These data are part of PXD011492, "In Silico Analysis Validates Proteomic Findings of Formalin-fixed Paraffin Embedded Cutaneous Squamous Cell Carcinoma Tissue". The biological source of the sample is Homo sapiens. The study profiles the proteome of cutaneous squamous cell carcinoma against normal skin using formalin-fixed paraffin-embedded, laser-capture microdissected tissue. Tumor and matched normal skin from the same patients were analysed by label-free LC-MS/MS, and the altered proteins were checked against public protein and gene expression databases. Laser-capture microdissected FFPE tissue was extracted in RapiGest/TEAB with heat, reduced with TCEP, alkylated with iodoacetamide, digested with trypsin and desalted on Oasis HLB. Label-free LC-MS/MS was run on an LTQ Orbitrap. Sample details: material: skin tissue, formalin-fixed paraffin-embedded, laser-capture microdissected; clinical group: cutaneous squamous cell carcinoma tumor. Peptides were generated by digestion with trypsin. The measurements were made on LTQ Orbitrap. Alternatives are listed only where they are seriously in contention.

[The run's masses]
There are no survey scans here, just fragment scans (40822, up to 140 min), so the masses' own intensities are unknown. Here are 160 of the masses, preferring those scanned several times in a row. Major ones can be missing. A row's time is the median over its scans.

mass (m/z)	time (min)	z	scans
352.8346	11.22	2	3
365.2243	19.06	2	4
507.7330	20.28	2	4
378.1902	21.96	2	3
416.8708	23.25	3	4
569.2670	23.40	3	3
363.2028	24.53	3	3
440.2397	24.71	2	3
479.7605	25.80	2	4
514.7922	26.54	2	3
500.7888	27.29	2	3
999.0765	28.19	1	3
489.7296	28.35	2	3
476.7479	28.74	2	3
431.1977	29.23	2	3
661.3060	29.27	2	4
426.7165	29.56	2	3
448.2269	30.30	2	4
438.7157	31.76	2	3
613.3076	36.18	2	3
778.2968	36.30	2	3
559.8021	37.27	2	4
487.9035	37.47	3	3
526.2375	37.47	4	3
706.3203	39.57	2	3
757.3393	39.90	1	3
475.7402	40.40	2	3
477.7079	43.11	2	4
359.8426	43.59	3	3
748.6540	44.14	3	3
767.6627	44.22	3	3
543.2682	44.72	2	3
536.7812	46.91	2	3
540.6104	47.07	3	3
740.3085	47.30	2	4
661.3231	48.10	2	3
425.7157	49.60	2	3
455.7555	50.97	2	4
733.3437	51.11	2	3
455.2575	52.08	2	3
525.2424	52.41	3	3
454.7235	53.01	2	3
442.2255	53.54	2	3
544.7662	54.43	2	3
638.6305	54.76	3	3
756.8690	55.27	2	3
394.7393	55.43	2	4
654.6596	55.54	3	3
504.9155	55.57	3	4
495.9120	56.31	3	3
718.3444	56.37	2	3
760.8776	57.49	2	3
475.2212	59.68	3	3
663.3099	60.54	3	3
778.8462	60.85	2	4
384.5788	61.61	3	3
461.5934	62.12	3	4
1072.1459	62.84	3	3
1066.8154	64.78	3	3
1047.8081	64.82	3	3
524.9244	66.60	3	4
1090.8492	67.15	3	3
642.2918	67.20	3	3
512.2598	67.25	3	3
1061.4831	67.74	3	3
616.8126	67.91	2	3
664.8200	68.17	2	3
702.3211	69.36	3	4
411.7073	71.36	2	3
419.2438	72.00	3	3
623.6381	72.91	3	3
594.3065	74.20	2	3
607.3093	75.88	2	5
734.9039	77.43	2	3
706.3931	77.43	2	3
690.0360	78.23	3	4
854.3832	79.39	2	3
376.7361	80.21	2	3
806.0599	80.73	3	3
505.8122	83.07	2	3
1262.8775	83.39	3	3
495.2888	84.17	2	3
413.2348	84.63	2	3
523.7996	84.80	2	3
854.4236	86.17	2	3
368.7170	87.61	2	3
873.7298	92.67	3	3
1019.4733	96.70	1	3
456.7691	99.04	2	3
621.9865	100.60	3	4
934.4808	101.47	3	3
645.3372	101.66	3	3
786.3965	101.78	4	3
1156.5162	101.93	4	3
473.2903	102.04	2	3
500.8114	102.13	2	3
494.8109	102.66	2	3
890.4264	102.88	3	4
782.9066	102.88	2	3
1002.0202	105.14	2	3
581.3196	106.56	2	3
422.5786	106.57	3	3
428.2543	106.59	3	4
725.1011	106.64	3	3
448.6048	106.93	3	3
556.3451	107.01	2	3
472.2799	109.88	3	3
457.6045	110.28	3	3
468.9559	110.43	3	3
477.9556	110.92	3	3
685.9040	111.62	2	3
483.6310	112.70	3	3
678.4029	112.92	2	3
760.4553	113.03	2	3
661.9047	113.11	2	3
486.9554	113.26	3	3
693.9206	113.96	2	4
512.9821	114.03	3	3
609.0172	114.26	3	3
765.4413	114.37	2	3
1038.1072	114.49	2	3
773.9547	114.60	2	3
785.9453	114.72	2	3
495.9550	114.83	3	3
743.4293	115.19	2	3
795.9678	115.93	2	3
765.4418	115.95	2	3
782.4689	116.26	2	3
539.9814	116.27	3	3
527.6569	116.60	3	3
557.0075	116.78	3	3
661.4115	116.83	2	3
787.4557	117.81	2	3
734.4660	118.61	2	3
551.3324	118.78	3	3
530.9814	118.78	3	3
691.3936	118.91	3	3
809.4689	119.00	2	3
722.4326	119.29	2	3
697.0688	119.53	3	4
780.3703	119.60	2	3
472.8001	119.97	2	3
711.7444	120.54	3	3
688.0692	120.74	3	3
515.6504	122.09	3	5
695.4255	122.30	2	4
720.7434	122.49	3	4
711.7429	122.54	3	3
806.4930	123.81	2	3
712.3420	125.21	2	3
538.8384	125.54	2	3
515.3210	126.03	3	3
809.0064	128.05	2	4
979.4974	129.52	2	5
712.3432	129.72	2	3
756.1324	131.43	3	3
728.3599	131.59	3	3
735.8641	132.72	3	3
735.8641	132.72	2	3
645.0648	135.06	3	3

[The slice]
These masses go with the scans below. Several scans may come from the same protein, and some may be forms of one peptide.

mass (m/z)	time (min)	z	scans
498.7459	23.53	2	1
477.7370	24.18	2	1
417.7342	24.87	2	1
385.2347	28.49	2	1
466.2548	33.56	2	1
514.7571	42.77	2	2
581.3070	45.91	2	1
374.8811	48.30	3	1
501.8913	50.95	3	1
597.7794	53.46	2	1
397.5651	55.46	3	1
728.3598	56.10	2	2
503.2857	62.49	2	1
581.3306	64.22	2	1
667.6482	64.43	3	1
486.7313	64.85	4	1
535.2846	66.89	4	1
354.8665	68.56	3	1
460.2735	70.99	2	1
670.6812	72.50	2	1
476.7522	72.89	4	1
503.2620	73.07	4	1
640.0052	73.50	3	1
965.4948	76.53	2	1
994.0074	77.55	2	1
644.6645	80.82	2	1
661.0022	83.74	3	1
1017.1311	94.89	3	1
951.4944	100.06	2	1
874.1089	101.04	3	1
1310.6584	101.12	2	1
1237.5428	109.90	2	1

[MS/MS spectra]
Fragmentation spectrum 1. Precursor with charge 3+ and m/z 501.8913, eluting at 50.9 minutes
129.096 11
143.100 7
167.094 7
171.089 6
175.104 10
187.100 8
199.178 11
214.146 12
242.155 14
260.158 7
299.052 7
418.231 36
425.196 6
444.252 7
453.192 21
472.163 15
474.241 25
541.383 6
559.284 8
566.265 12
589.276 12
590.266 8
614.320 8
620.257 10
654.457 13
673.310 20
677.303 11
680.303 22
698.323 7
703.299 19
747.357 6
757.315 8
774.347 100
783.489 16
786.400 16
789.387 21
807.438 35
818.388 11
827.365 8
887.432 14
Call: EFH(cam)LNESGDPSSK
How sure: 20%
Alternative assignments: (cam)-EFHLNESGDPSSK - 15%
Localization is not certain.
Source protein: Protein SET (SET, Q01105) (or a close relative), if the peptide is right
Matched peaks, taking the likeliest candidate: 418.231 (y4); 453.192 (b3-H2O); 566.265 (b4-H2O); 590.266 (y6); 677.303 (y7); 680.303 (b5-H2O); 698.323 (b5); 827.365 (b6)

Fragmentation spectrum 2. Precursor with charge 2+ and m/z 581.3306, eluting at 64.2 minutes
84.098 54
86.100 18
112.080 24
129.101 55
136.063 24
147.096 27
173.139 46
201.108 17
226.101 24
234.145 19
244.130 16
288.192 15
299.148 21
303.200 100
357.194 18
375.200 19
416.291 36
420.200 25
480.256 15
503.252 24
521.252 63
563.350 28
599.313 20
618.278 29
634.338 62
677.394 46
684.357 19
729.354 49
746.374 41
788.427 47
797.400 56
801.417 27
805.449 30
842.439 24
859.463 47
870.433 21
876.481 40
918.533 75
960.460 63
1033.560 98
Call: KDLQNFLK(fo)K
How sure: 70%
Alternative assignments: KDLQNFLKK(fo) - 20%
Localization is not certain.
Source protein: Protein S100-A9 (S100A9, P06702)
Matched peaks, taking the likeliest candidate: 129.101 (y1-H2O); 244.130 (b2); 303.200 (y2); 375.200 (NFL internal); 563.350 (y4); 599.313 (b5); 677.394 (y5); 729.354 (b6-NH3); 746.374 (b6); 788.427 (y6-NH3); 805.449 (y6); 842.439 (b7-NH3); 859.463 (b7); 918.533 (y7); 1033.560 (y8)

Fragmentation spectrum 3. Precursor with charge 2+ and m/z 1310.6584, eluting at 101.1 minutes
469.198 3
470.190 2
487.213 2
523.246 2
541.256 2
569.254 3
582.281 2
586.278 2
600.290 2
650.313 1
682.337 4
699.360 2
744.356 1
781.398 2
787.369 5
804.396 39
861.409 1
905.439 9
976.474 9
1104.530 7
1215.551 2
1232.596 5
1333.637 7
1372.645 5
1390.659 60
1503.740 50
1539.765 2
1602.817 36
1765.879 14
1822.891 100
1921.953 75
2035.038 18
Call: VDGNSLIVGYVIGTQQATPGPAYSGR
How sure: 99%
Source protein: Cell adhesion molecule CEACAM6 (CEACAM6, P40199)
Matched peaks: 569.254 (b6-NH3); 586.278 (b6); 650.313 (y6); 682.337 (b7-NH3); 699.360 (b7); 781.398 (b8-NH3); 787.369 (y8-NH3); 804.396 (y8); 905.439 (y9); 976.474 (y10); 1104.530 (y11); 1232.596 (y12); 1333.637 (y13); 1372.645 (y14-H2O); 1390.659 (y14); 1503.740 (y15); 1602.817 (y16); 1765.879 (y17); 1822.891 (y18); 1921.953 (y19); 2035.038 (y20)

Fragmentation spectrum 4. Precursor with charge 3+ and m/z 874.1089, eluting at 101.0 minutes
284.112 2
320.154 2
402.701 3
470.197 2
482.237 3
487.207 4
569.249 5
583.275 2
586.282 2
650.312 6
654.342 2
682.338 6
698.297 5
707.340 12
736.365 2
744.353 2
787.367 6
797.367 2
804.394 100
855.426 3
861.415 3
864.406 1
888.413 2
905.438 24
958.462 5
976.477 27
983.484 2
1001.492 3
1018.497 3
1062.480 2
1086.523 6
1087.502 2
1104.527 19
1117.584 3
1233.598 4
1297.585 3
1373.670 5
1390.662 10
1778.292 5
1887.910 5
The same neutral mass as scan 3, at another charge and at about the same time. Shared peaks include that scan's b6, y6, y8, y9, y10, y11 and y14.
Call: VDGNSLIVGYVIGTQQATPGPAYSGR
How sure: 90%
Source protein: Cell adhesion molecule CEACAM6 (CEACAM6, P40199)
Matched peaks: 402.701 (y8++); 482.237 (y4); 569.249 (b6-NH3); 586.282 (b6); 650.312 (y6); 682.338 (b7-NH3); 707.340 (y7); 787.367 (y8-NH3); 804.394 (y8); 888.413 (y9-NH3); 905.438 (y9); 958.462 (y10-H2O); 976.477 (y10); 1001.492 (b10-NH3); 1018.497 (b10); 1086.523 (y11-H2O); 1087.502 (y11-NH3); 1104.527 (y11); 1117.584 (b11); 1390.662 (y14)

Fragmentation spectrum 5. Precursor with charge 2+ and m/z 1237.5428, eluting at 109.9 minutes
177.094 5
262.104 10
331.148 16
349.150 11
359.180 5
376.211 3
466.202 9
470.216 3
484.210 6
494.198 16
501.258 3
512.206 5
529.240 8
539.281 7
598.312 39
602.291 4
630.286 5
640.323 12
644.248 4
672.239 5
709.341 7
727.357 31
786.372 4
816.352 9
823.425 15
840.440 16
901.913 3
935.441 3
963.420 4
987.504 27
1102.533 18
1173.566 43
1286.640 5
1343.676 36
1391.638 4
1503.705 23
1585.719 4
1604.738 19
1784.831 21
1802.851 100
Call: (cam)-FGSYC(cam)PTTC(cam)GIADFLSTYQTK
How sure: 70%
Source protein: Fibrinogen gamma chain (FGG, P02679), if the peptide is right
Matched peaks: 349.150 (b3); 376.211 (y3); 494.198 (b4-H2O); 512.206 (b4); 539.281 (y4); 630.286 (PTTC(cam)GI internal); 640.323 (y5); 644.248 (a5); 672.239 (b5); 709.341 (y6-H2O); 727.357 (y6); 823.425 (y7-NH3); 840.440 (y7); 901.913 (y16++); 987.504 (y8); 1102.533 (y9); 1173.566 (y10); 1286.640 (y11); 1343.676 (y12); 1503.705 (y13); 1604.738 (y14); 1784.831 (y16-H2O); 1802.851 (y16)

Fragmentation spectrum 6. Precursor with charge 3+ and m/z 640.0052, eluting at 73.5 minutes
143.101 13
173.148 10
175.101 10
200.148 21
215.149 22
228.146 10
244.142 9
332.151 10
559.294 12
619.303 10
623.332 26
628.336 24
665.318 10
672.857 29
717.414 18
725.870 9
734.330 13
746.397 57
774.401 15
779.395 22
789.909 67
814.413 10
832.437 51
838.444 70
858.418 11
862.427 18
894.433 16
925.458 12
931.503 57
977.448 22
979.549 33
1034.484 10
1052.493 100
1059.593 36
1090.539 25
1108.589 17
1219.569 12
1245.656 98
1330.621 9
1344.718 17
Call: ELPSFVGEKVDEEGLK(me)K
How sure: 65%
Alternative assignments: ELPSFVGEKVDEE(me)GLKK - 5%; ELPSFVGEKVDE(me)EGLKK - 5%; ELPSFVGEKVDEEGLKK(me) - 5%
Localization is not certain.
Source protein: Protein S100-A2 (S100A2, P29034)
Matched peaks, taking the likeliest candidate: 559.294 (y15+++); 623.332 (y11++); 672.857 (y12++); 717.414 (y6); 746.397 (y13++); 789.909 (y14++); 814.413 (y7-H2O); 832.437 (y7); 838.444 (y15++); 931.503 (y8); 1059.593 (y9); 1245.656 (y11); 1330.621 (b12); 1344.718 (y12)

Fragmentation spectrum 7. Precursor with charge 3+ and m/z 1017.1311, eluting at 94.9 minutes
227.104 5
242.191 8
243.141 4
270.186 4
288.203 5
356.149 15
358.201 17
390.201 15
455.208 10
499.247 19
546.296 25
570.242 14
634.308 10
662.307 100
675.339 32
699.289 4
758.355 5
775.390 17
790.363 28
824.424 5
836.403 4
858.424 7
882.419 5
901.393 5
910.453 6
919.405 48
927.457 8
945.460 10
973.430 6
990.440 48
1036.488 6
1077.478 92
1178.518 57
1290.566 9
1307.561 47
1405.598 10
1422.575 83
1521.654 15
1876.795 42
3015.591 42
Call: (cam)-VLDNYLTSPLPEEVDETSAEDEGVSQR
How sure: 70%
Source protein: Chloride intracellular channel protein 1 (CLIC1, O00299), if the peptide is right
Matched peaks: 455.208 (PEEV internal); 499.247 (b4); 546.296 (y5); 662.307 (b5); 675.339 (y6); 775.390 (b6); 790.363 (y7); 858.424 (b7-H2O); 901.393 (y8-H2O); 919.405 (y8); 945.460 (b8-H2O); 990.440 (y9); 1077.478 (y10); 1178.518 (y11); 1307.561 (y12); 1422.575 (y13); 1521.654 (y14); 1876.795 (y17)

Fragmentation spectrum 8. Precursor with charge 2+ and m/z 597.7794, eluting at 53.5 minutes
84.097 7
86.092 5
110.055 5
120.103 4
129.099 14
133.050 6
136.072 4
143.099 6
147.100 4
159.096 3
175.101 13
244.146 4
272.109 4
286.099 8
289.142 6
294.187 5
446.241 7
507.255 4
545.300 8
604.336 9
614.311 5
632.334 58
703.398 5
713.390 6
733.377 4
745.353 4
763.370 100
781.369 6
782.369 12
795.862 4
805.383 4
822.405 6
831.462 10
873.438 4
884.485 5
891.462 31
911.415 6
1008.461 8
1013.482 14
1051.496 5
Call: (ac)-TC(cam)KMSQLER
How sure: 99%
Source protein: Protein S100-A9 (S100A9, P06702)
Matched peaks: 446.241 (y7++); 545.300 (y4); 614.311 (y5-H2O); 632.334 (y5); 745.353 (y6-H2O); 763.370 (y6); 891.462 (y7); 1051.496 (y8)

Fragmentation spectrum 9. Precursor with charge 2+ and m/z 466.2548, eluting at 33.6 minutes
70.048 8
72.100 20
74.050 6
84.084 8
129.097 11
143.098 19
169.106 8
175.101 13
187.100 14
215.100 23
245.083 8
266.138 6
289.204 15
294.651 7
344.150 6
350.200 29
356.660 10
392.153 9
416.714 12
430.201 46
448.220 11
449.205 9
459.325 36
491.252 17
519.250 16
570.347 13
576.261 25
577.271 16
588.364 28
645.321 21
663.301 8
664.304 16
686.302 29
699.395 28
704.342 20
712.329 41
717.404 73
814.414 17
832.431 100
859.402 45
Call: VDEEGLK(me)K
How sure: 85%
Source protein: Protein S100-A2 (S100A2, P29034)
Matched peaks: 215.100 (b2); 350.200 (y6-H2O++); 416.714 (y7++); 459.325 (y4); 588.364 (y5); 699.395 (y6-H2O); 717.404 (y6); 814.414 (y7-H2O); 832.431 (y7)

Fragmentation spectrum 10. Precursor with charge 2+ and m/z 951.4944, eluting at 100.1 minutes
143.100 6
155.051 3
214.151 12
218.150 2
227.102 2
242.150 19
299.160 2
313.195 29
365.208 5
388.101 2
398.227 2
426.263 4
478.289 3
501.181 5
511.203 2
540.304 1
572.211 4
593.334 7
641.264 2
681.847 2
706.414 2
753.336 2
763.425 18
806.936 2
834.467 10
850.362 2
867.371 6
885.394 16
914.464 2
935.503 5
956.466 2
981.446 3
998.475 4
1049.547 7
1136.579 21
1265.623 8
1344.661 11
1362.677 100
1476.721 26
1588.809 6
Call: (cam)-LAALNPESNTAGLDIFAK
How sure: 65%
Source protein: Chloride intracellular channel protein 1 (CLIC1, O00299), if the peptide is right
Matched peaks: 214.151 (a2); 218.150 (y2); 227.102 (PE internal); 242.150 (b2); 365.208 (y3); 426.263 (b4); 478.289 (y4); 540.304 (b5); 593.334 (y5); 681.847 (y13++); 706.414 (y6); 763.425 (y7); 834.467 (y8); 935.503 (y9); 1049.547 (y10); 1136.579 (y11); 1265.623 (y12); 1344.661 (y13-H2O); 1362.677 (y13); 1476.721 (y14)

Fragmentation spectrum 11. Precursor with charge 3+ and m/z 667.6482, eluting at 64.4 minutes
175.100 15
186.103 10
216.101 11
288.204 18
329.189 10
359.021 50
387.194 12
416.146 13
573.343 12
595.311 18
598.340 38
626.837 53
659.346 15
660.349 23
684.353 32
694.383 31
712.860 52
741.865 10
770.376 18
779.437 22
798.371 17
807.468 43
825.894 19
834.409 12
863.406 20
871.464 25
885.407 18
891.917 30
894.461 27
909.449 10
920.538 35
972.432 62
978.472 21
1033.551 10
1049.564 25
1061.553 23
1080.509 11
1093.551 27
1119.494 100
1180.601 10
Call: AFDQDGDGH(cam)ITVDELRR
How sure: 65%
Source protein: Calmodulin-like protein 5 (CALML5, Q9NZT1), if the peptide is right
Matched peaks: 573.343 (y4); 626.837 (y10++); 684.353 (y11++); 712.860 (y12++); 770.376 (y13++); 825.894 (y14-NH3++); 834.409 (y14++); 871.464 (y7-NH3); 891.917 (y15++)

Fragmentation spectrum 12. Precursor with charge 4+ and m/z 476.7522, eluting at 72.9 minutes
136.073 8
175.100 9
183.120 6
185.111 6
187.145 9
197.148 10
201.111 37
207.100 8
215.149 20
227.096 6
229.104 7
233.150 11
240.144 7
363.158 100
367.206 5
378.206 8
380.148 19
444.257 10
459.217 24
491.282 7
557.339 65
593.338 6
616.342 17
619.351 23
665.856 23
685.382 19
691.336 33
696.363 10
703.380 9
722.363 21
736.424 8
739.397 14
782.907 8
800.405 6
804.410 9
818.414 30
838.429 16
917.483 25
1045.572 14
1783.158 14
Call: ELPSFVGEKVDEEGLKK
How sure: 90%
Source protein: Protein S100-A2 (S100A2, P29034)
Matched peaks: 665.856 (y12++); 685.382 (y6-H2O); 703.380 (y6); 739.397 (y13++); 782.907 (y14++); 800.405 (y7-H2O); 818.414 (y7); 917.483 (y8); 1045.572 (y9)

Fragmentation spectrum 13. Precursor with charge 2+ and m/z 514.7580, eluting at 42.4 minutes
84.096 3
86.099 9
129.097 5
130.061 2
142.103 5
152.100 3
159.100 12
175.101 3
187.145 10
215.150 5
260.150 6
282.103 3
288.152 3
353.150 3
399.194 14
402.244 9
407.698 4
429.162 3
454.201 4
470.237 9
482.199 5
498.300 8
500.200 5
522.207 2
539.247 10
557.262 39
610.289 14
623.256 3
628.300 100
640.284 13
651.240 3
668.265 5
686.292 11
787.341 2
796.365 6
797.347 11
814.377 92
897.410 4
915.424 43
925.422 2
Call: LTWASH(cam)EK
How sure: 60%
Alternative assignments: LTWASHE(cam)K - 15%
Localization is not certain.
Source protein: Protein S100-A9 (S100A9, P06702), if the peptide is right
Matched peaks, taking the likeliest candidate: 187.145 (a2); 470.237 (y3); 482.199 (ASH(cam)E internal); 539.247 (y4-H2O); 557.262 (y4); 610.289 (y5-H2O); 628.300 (y5); 796.365 (y6-H2O); 797.347 (y6-NH3); 814.377 (y6); 897.410 (y7-H2O); 915.424 (y7)

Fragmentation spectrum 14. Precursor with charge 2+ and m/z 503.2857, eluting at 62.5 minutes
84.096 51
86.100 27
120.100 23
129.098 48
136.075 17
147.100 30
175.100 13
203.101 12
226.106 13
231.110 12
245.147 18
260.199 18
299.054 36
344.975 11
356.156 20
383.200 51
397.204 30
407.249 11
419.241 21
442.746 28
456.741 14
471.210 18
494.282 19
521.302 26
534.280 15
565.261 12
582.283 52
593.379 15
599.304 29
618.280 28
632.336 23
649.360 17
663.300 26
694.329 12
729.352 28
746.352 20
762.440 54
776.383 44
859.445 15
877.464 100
Call: KDLQNFLK
How sure: 99%
Source protein: Protein S100-A9 (S100A9, P06702)
Matched peaks: 260.199 (y2); 494.282 (precursor-H2O++); 521.302 (y4); 582.283 (b5-NH3); 599.304 (b5); 632.336 (y5-NH3); 649.360 (y5); 729.352 (b6-NH3); 762.440 (y6); 859.445 (b7); 877.464 (y7)

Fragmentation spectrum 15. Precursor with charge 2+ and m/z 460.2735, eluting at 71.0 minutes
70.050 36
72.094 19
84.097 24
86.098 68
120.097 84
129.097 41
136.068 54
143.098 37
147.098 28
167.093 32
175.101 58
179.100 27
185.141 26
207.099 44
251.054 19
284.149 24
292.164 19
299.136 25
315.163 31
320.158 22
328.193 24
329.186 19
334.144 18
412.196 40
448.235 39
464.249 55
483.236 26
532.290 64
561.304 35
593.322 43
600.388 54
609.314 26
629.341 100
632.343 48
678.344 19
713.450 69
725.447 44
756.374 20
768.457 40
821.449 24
Call: not identified

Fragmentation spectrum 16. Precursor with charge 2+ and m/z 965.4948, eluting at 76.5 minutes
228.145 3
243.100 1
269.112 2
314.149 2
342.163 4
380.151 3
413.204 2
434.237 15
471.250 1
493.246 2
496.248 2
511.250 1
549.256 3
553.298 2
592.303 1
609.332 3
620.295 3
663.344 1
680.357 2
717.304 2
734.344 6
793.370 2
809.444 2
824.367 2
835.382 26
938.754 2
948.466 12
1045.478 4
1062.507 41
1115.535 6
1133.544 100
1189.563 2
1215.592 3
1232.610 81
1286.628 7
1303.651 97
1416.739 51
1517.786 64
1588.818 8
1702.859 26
Call: VQNATLAVANITNADSATR
How sure: 99%
Source protein: Stomatin (STOM, P27105)
Matched peaks: 413.204 (b4); 434.237 (y4); 496.248 (b5-H2O); 549.256 (y5); 609.332 (b6-H2O); 620.295 (y6); 680.357 (b7-H2O); 717.304 (y7-NH3); 734.344 (y7); 835.382 (y8); 948.466 (y9); 1045.478 (y10-NH3); 1062.507 (y10); 1115.535 (y11-H2O); 1133.544 (y11); 1215.592 (y12-NH3); 1232.610 (y12); 1286.628 (y13-NH3); 1303.651 (y13); 1416.739 (y14); 1517.786 (y15); 1588.818 (y16); 1702.859 (y17)

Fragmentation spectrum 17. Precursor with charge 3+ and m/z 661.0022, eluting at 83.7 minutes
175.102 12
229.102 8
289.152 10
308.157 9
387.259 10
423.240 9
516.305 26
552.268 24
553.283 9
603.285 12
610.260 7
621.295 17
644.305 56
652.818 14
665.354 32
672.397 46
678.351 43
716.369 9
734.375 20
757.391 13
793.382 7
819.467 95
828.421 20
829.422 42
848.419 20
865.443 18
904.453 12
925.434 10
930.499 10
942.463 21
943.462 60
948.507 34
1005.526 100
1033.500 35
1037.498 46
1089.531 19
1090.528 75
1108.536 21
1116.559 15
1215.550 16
Call: LGHPDTLNQGEFK(fo)ELVR
How sure: 90%
Source protein: Protein S100-A9 (S100A9, P06702)
Matched peaks: 516.305 (y4); 603.285 (b6-H2O); 621.295 (b6); 672.397 (y5); 716.369 (b7-H2O); 734.375 (b7); 819.467 (y6); 828.421 (y14-H2O++); 848.419 (b8); 930.499 (y7-H2O); 948.507 (y7); 1005.526 (y8); 1033.500 (b10); 1116.559 (y9-NH3)

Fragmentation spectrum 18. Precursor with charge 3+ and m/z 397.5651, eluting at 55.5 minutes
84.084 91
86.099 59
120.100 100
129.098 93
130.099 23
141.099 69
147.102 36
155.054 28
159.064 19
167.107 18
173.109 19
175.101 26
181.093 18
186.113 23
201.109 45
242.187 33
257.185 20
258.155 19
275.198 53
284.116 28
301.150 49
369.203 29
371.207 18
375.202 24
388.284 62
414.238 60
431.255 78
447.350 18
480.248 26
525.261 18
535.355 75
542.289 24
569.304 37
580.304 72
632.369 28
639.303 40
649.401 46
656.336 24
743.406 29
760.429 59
Call: (cam)-KDLQNFLKK
How sure: 50%
Alternative assignments: K(cam)DLQNFLKK - 5%
Localization is not certain.
Source protein: Protein S100-A9 (S100A9, P06702), if the peptide is right
Matched peaks, taking the likeliest candidate: 86.099 (imm(L/I)); 301.150 (b2); 375.202 (NFL internal); 414.238 (b3); 525.261 (b4-NH3); 535.355 (y4); 542.289 (b4); 632.369 (y5-NH3); 639.303 (b5-NH3); 649.401 (y5); 656.336 (b5); 760.429 (y6-NH3)

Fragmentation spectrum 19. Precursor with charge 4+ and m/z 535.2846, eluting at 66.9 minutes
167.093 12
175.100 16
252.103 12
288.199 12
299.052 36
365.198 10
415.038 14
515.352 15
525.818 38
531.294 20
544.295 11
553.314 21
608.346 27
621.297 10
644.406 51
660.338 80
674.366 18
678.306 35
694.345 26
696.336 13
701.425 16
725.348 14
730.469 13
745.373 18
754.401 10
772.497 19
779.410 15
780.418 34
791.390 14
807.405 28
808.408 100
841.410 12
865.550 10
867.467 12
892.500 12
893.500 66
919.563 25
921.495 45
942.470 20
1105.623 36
Call: not identified

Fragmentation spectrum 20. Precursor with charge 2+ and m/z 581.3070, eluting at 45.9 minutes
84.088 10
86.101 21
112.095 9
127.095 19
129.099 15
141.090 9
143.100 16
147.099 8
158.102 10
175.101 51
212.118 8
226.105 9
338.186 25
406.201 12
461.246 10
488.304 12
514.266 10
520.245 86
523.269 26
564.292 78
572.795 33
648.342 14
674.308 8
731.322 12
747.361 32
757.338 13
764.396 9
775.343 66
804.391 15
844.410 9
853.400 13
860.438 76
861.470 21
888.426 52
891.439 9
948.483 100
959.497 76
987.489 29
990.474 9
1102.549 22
Call: (cam)-RSNVC(cam)TLVR
How sure: 70%
Source protein: Neutrophil elastase (ELANE, P08246), if the peptide is right
Matched peaks: 514.266 (b4); 572.795 (precursor-NH3++); 648.342 (y5); 757.338 (b6-H2O); 775.343 (b6); 888.426 (b7); 948.483 (y8); 959.497 (a8); 987.489 (b8)

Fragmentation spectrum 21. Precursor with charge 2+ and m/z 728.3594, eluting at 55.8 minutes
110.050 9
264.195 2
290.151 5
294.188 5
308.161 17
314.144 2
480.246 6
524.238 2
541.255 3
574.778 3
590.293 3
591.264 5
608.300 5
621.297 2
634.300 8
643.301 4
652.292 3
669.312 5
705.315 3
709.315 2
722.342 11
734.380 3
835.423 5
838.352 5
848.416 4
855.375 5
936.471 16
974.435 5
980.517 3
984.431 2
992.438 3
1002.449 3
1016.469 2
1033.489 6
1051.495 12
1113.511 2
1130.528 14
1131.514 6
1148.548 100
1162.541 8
Against scan 17, this peptide measures about 525.28 Da lighter. The peaks in common include that scan's b6, b7, b8 and b10. Shifted by that mass: scan 17's y8 to 480.246 (y4 here).
Call: LGHPDTLNQGEFK
How sure: 99%
Source protein: Protein S100-A9 (S100A9, P06702)
Matched peaks: 480.246 (y4); 541.255 (PDTLN internal); 574.778 (y10++); 590.293 (y5-H2O); 608.300 (y5); 621.297 (b6); 634.300 (y11-H2O++); 643.301 (y11++); 669.312 (PDTLNQ internal); 705.315 (y6-NH3); 722.342 (y6); 734.380 (b7); 835.423 (y7); 848.416 (b8); 936.471 (y8); 1016.469 (b10-NH3); 1033.489 (b10); 1051.495 (y9); 1130.528 (y10-H2O); 1131.514 (y10-NH3); 1148.548 (y10); 1162.541 (b11)

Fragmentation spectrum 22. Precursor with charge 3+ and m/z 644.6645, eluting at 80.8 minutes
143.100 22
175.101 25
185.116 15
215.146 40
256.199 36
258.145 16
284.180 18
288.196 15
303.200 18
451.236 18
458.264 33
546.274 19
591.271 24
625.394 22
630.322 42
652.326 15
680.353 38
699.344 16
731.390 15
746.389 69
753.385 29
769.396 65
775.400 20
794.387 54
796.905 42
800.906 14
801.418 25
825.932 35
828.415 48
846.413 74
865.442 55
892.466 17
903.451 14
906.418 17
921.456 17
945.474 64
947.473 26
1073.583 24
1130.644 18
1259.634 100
Relative to scan 12, this peptide measures about 27.99 Da heavier. Moved by the same mass, divided by the ion's charge: that scan's y7 to 846.413, y8 to 945.474, y9 to 1073.583, y13++ to 753.385, y14++ to 796.905.
Call: ELPSFVGEKVDEEGLK(fo)K
How sure: 80%
Alternative assignments: ELPSFVGEKVDEEGLKK(fo) - 10%
Localization is not certain.
Source protein: Protein S100-A2 (S100A2, P29034)
Matched peaks, taking the likeliest candidate: 303.200 (y2); 630.322 (y11++); 731.390 (y6); 753.385 (y13++); 796.905 (y14++); 846.413 (y7); 945.474 (y8); 1073.583 (y9); 1259.634 (y11)

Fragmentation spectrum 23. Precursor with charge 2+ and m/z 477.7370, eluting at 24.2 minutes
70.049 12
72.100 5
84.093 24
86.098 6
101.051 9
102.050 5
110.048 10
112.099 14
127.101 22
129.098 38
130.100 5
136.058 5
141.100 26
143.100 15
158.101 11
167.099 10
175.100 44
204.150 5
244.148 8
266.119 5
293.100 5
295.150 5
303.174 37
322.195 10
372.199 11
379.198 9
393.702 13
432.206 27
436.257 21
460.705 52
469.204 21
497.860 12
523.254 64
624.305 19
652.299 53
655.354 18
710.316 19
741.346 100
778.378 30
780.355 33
Call: (cam)-RPPDEQR
How sure: 75%
Source protein: Elongin-B (ELOB, Q15370), if the peptide is right
Matched peaks: 303.174 (y2); 523.254 (b4); 624.305 (a5); 652.299 (b5); 741.346 (y6); 780.355 (b6)

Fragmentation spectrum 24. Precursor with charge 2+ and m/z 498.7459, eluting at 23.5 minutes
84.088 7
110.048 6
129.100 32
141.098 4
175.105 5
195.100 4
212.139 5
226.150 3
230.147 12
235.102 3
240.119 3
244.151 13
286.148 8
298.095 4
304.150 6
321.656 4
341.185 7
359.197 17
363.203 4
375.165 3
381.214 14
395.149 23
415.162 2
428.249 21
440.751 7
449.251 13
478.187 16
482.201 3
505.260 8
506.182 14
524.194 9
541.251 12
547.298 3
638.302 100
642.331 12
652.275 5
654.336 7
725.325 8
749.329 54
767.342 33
Call: TKEPC(cam)HPK
How sure: 90%
Source protein: Cornifin-A (SPRR1A, P35321) (or a close relative)
Matched peaks: 129.100 (y1-H2O); 212.139 (b2-H2O); 230.147 (b2); 298.095 (C(cam)H internal); 375.165 (y6-H2O++); 541.251 (y4); 638.302 (y5); 749.329 (y6-H2O); 767.342 (y6)

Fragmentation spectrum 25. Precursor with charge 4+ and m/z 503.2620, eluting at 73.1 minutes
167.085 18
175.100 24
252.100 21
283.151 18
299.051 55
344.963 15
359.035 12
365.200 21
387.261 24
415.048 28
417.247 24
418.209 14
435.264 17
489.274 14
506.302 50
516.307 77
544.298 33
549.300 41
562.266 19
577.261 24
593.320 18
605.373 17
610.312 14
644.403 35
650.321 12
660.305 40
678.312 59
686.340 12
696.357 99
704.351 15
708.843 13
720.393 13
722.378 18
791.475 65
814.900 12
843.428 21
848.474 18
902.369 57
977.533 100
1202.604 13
Call: LGH(cam)PDTLNQGEFKELVR
How sure: 20%
Alternative assignments: (cam)-LGHPDTLNQGEFKELVR - 15%
Localization is not certain.
Source protein: Protein S100-A9 (S100A9, P06702), if the peptide is right
Matched peaks, taking the likeliest candidate: 365.200 (b3); 387.261 (y3); 489.274 (y8++); 516.307 (y4); 544.298 (y9-H2O++); 549.300 (y14+++); 577.261 (b5); 610.312 (y10++); 644.403 (y5); 650.321 (a6); 660.305 (b6-H2O); 678.312 (b6); 791.475 (y6); 814.900 (y14-NH3++); 977.533 (y8); 1202.604 (y10-NH3)

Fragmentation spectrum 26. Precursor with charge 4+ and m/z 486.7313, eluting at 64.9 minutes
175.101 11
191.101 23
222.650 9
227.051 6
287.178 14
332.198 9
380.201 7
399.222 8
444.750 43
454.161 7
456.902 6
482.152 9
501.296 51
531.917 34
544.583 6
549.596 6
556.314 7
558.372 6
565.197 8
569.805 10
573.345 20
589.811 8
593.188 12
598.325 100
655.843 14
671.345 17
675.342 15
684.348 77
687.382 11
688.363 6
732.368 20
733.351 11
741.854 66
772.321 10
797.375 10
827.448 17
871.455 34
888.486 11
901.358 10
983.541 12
Call: AFDQDGDGHITVDELRR
How sure: 99%
Source protein: Calmodulin-like protein 5 (CALML5, Q9NZT1)
Matched peaks: 287.178 (y4++); 399.222 (y10+++); 444.750 (y7++); 501.296 (y8++); 556.314 (y4-NH3); 573.345 (y4); 589.811 (y10-NH3++); 598.325 (y10++); 655.843 (y11++); 671.345 (y5-NH3); 675.342 (y12-H2O++); 684.348 (y12++); 688.363 (y5); 733.351 (y13-NH3++); 741.854 (y13++); 797.375 (y14-NH3++); 871.455 (y7-NH3); 888.486 (y7)

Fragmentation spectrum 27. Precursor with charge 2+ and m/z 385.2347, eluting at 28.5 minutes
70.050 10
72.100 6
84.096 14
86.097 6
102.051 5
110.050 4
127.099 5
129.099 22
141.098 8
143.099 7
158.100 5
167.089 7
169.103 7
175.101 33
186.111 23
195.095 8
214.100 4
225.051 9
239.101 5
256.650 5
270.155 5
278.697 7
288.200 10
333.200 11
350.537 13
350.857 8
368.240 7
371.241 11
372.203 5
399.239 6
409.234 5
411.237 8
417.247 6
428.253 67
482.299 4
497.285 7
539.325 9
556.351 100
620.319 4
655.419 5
Call: NVKGPVR
How sure: 95%
Source protein: Small ribosomal subunit protein eS28 (RPS28, P62857)
Matched peaks: 371.241 (y3); 399.239 (b4); 411.237 (y4-NH3); 428.253 (y4); 539.325 (y5-NH3); 556.351 (y5); 655.419 (y6)

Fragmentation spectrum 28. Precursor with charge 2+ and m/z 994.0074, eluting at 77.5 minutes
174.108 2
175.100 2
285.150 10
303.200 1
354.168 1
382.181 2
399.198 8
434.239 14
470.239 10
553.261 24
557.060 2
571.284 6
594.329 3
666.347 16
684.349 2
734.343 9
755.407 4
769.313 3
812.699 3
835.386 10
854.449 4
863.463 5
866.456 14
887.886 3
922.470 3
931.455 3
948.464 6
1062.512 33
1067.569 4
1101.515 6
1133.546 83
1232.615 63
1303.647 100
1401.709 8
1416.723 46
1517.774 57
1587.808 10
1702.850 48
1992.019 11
Compared with scan 16, this peptide measures about 57.03 Da heavier. Shared peaks include scan 16's y9, y10, y11, y12, y13, y14, y15 and y17. Moved by the same mass: that scan's b4 to 470.239.
Call: (cam)-VQNATLAVANITNADSATR
How sure: 55%
Source protein: Stomatin (STOM, P27105), if the peptide is right
Matched peaks: 285.150 (b2); 399.198 (b3); 434.239 (y4); 470.239 (b4); 553.261 (b5-H2O); 571.284 (b5); 666.347 (b6-H2O); 734.343 (y7); 755.407 (b7); 835.386 (y8); 931.455 (y9-NH3); 948.464 (y9); 1062.512 (y10); 1133.546 (y11); 1232.615 (y12); 1303.647 (y13); 1416.723 (y14); 1517.774 (y15); 1702.850 (y17)

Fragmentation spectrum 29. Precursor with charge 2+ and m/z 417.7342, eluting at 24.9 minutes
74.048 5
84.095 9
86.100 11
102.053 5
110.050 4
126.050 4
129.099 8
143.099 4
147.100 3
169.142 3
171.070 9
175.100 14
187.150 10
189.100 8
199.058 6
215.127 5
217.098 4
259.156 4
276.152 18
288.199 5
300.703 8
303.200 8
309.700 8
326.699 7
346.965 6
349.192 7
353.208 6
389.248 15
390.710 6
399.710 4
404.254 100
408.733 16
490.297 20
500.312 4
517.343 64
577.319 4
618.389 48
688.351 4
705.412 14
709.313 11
Call: ESTITRK
How sure: 80%
Matched peaks: 102.053 (a1); 129.099 (y1-H2O); 309.700 (y5++); 353.208 (y6++); 404.254 (y3); 408.733 (precursor-H2O++); 500.312 (y4-NH3); 517.343 (y4); 618.389 (y5); 688.351 (b6); 705.412 (y6)

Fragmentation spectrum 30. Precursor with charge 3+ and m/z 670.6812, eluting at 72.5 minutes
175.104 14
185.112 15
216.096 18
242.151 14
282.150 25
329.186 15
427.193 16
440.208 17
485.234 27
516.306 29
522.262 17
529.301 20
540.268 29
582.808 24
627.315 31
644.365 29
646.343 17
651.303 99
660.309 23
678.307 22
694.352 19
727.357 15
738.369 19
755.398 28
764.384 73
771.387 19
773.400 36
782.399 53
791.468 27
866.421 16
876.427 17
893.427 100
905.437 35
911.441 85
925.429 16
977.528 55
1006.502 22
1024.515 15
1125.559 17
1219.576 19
Call: LGH(cam)PDTLNQGEFKELVR
How sure: 25%
Alternative assignments: (cam)-LGHPDTLNQGEFKELVR - 5%
Localization is not certain.
Source protein: Protein S100-A9 (S100A9, P06702), if the peptide is right
Matched peaks, taking the likeliest candidate: 516.306 (y4); 660.309 (b6-H2O); 678.307 (b6); 791.468 (y6); 905.437 (b8); 911.441 (y15-H2O++); 977.528 (y8)

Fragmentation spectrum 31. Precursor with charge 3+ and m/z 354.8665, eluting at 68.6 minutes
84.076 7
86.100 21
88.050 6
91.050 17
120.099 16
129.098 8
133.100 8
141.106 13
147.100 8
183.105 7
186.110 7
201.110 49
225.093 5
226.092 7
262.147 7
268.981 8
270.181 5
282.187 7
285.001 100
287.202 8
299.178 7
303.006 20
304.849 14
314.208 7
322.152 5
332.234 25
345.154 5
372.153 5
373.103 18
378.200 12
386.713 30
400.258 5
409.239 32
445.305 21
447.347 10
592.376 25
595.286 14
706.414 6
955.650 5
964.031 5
Call: DLQNFLKK(cam)
How sure: 30%
Alternative assignments: DLQNFLK(cam)K - 25%
Localization is not certain.
Source protein: Protein S100-A9 (S100A9, P06702), if the peptide is right
Matched peaks, taking the likeliest candidate: 332.234 (y2); 409.239 (y6-NH3++); 445.305 (y3); 592.376 (y4); 706.414 (y5)

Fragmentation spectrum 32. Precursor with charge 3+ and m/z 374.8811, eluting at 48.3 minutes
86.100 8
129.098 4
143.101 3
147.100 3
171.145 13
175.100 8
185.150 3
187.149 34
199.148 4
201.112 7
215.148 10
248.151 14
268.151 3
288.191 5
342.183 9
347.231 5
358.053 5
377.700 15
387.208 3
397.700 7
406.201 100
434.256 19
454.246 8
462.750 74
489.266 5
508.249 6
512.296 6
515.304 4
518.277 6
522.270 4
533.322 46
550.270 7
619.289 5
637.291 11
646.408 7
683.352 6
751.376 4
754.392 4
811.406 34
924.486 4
Call: VVLGAH(cam)NLSR
How sure: 75%
Source protein: Neutrophil elastase (ELANE, P08246), if the peptide is right
Matched peaks: 171.145 (a2); 342.183 (y5++); 377.700 (y6++); 397.700 (y7-NH3++); 454.246 (y8-NH3++); 462.750 (y8++); 489.266 (y4); 512.296 (y9++); 683.352 (y5); 754.392 (y6); 811.406 (y7); 924.486 (y8)

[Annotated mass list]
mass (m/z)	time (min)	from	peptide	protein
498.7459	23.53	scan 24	TKEPC(cam)HPK	SPRR1A (or a close relative)
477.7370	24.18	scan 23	(cam)-RPPDEQR (uncertain)	ELOB, if the peptide is right
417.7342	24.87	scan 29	ESTITRK (uncertain)	-
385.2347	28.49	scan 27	NVKGPVR	RPS28
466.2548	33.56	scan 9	VDEEGLK(me)K	S100A2
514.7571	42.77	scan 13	LTWASH(cam)EK (uncertain)	S100A9, if the peptide is right
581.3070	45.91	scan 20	(cam)-RSNVC(cam)TLVR (uncertain)	ELANE, if the peptide is right
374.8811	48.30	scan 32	VVLGAH(cam)NLSR (uncertain)	ELANE, if the peptide is right
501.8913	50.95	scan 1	EFH(cam)LNESGDPSSK (only a guess)	SET (or a close relative), if the peptide is right
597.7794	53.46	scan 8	(ac)-TC(cam)KMSQLER	S100A9
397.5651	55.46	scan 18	(cam)-KDLQNFLKK (uncertain)	S100A9, if the peptide is right
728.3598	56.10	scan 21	LGHPDTLNQGEFK	S100A9
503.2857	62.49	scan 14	KDLQNFLK	S100A9
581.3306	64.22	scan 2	KDLQNFLK(fo)K (site uncertain)	S100A9
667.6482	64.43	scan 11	AFDQDGDGH(cam)ITVDELRR (uncertain)	CALML5, if the peptide is right
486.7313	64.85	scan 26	AFDQDGDGHITVDELRR	CALML5
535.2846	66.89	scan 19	unassigned	-
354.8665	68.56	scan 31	DLQNFLKK(cam) (only a guess)	S100A9, if the peptide is right
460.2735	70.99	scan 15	unassigned	-
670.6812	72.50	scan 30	LGH(cam)PDTLNQGEFKELVR (only a guess)	S100A9, if the peptide is right
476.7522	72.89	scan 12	ELPSFVGEKVDEEGLKK	S100A2
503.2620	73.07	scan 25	LGH(cam)PDTLNQGEFKELVR (only a guess)	S100A9, if the peptide is right
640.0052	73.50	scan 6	ELPSFVGEKVDEEGLK(me)K (site uncertain)	S100A2
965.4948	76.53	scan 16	VQNATLAVANITNADSATR	STOM
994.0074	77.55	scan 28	(cam)-VQNATLAVANITNADSATR (uncertain)	STOM, if the peptide is right
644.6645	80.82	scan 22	ELPSFVGEKVDEEGLK(fo)K (site uncertain)	S100A2
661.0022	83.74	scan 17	LGHPDTLNQGEFK(fo)ELVR	S100A9
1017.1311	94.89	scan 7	(cam)-VLDNYLTSPLPEEVDETSAEDEGVSQR (uncertain)	CLIC1, if the peptide is right
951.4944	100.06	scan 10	(cam)-LAALNPESNTAGLDIFAK (uncertain)	CLIC1, if the peptide is right
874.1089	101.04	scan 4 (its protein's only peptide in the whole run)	VDGNSLIVGYVIGTQQATPGPAYSGR	CEACAM6 (rests on one peptide)
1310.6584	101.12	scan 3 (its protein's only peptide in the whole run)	VDGNSLIVGYVIGTQQATPGPAYSGR	CEACAM6 (rests on one peptide)
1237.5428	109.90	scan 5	(cam)-FGSYC(cam)PTTC(cam)GIADFLSTYQTK (uncertain)	FGG, if the peptide is right

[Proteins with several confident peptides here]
- Scans 2, 8, 14, 17 and 21: 5 peptides of Protein S100-A9 (S100A9, P06702). These scans cover residues 2-10 and 26-51 of its 114 residues. Scans 13, 18, 25, 30 and 31 may belong here too.
- Scans 6, 9, 12 and 22: 2 peptides of Protein S100-A2 (S100A2, P29034). These scans cover residues 42-58 of its 98 residues.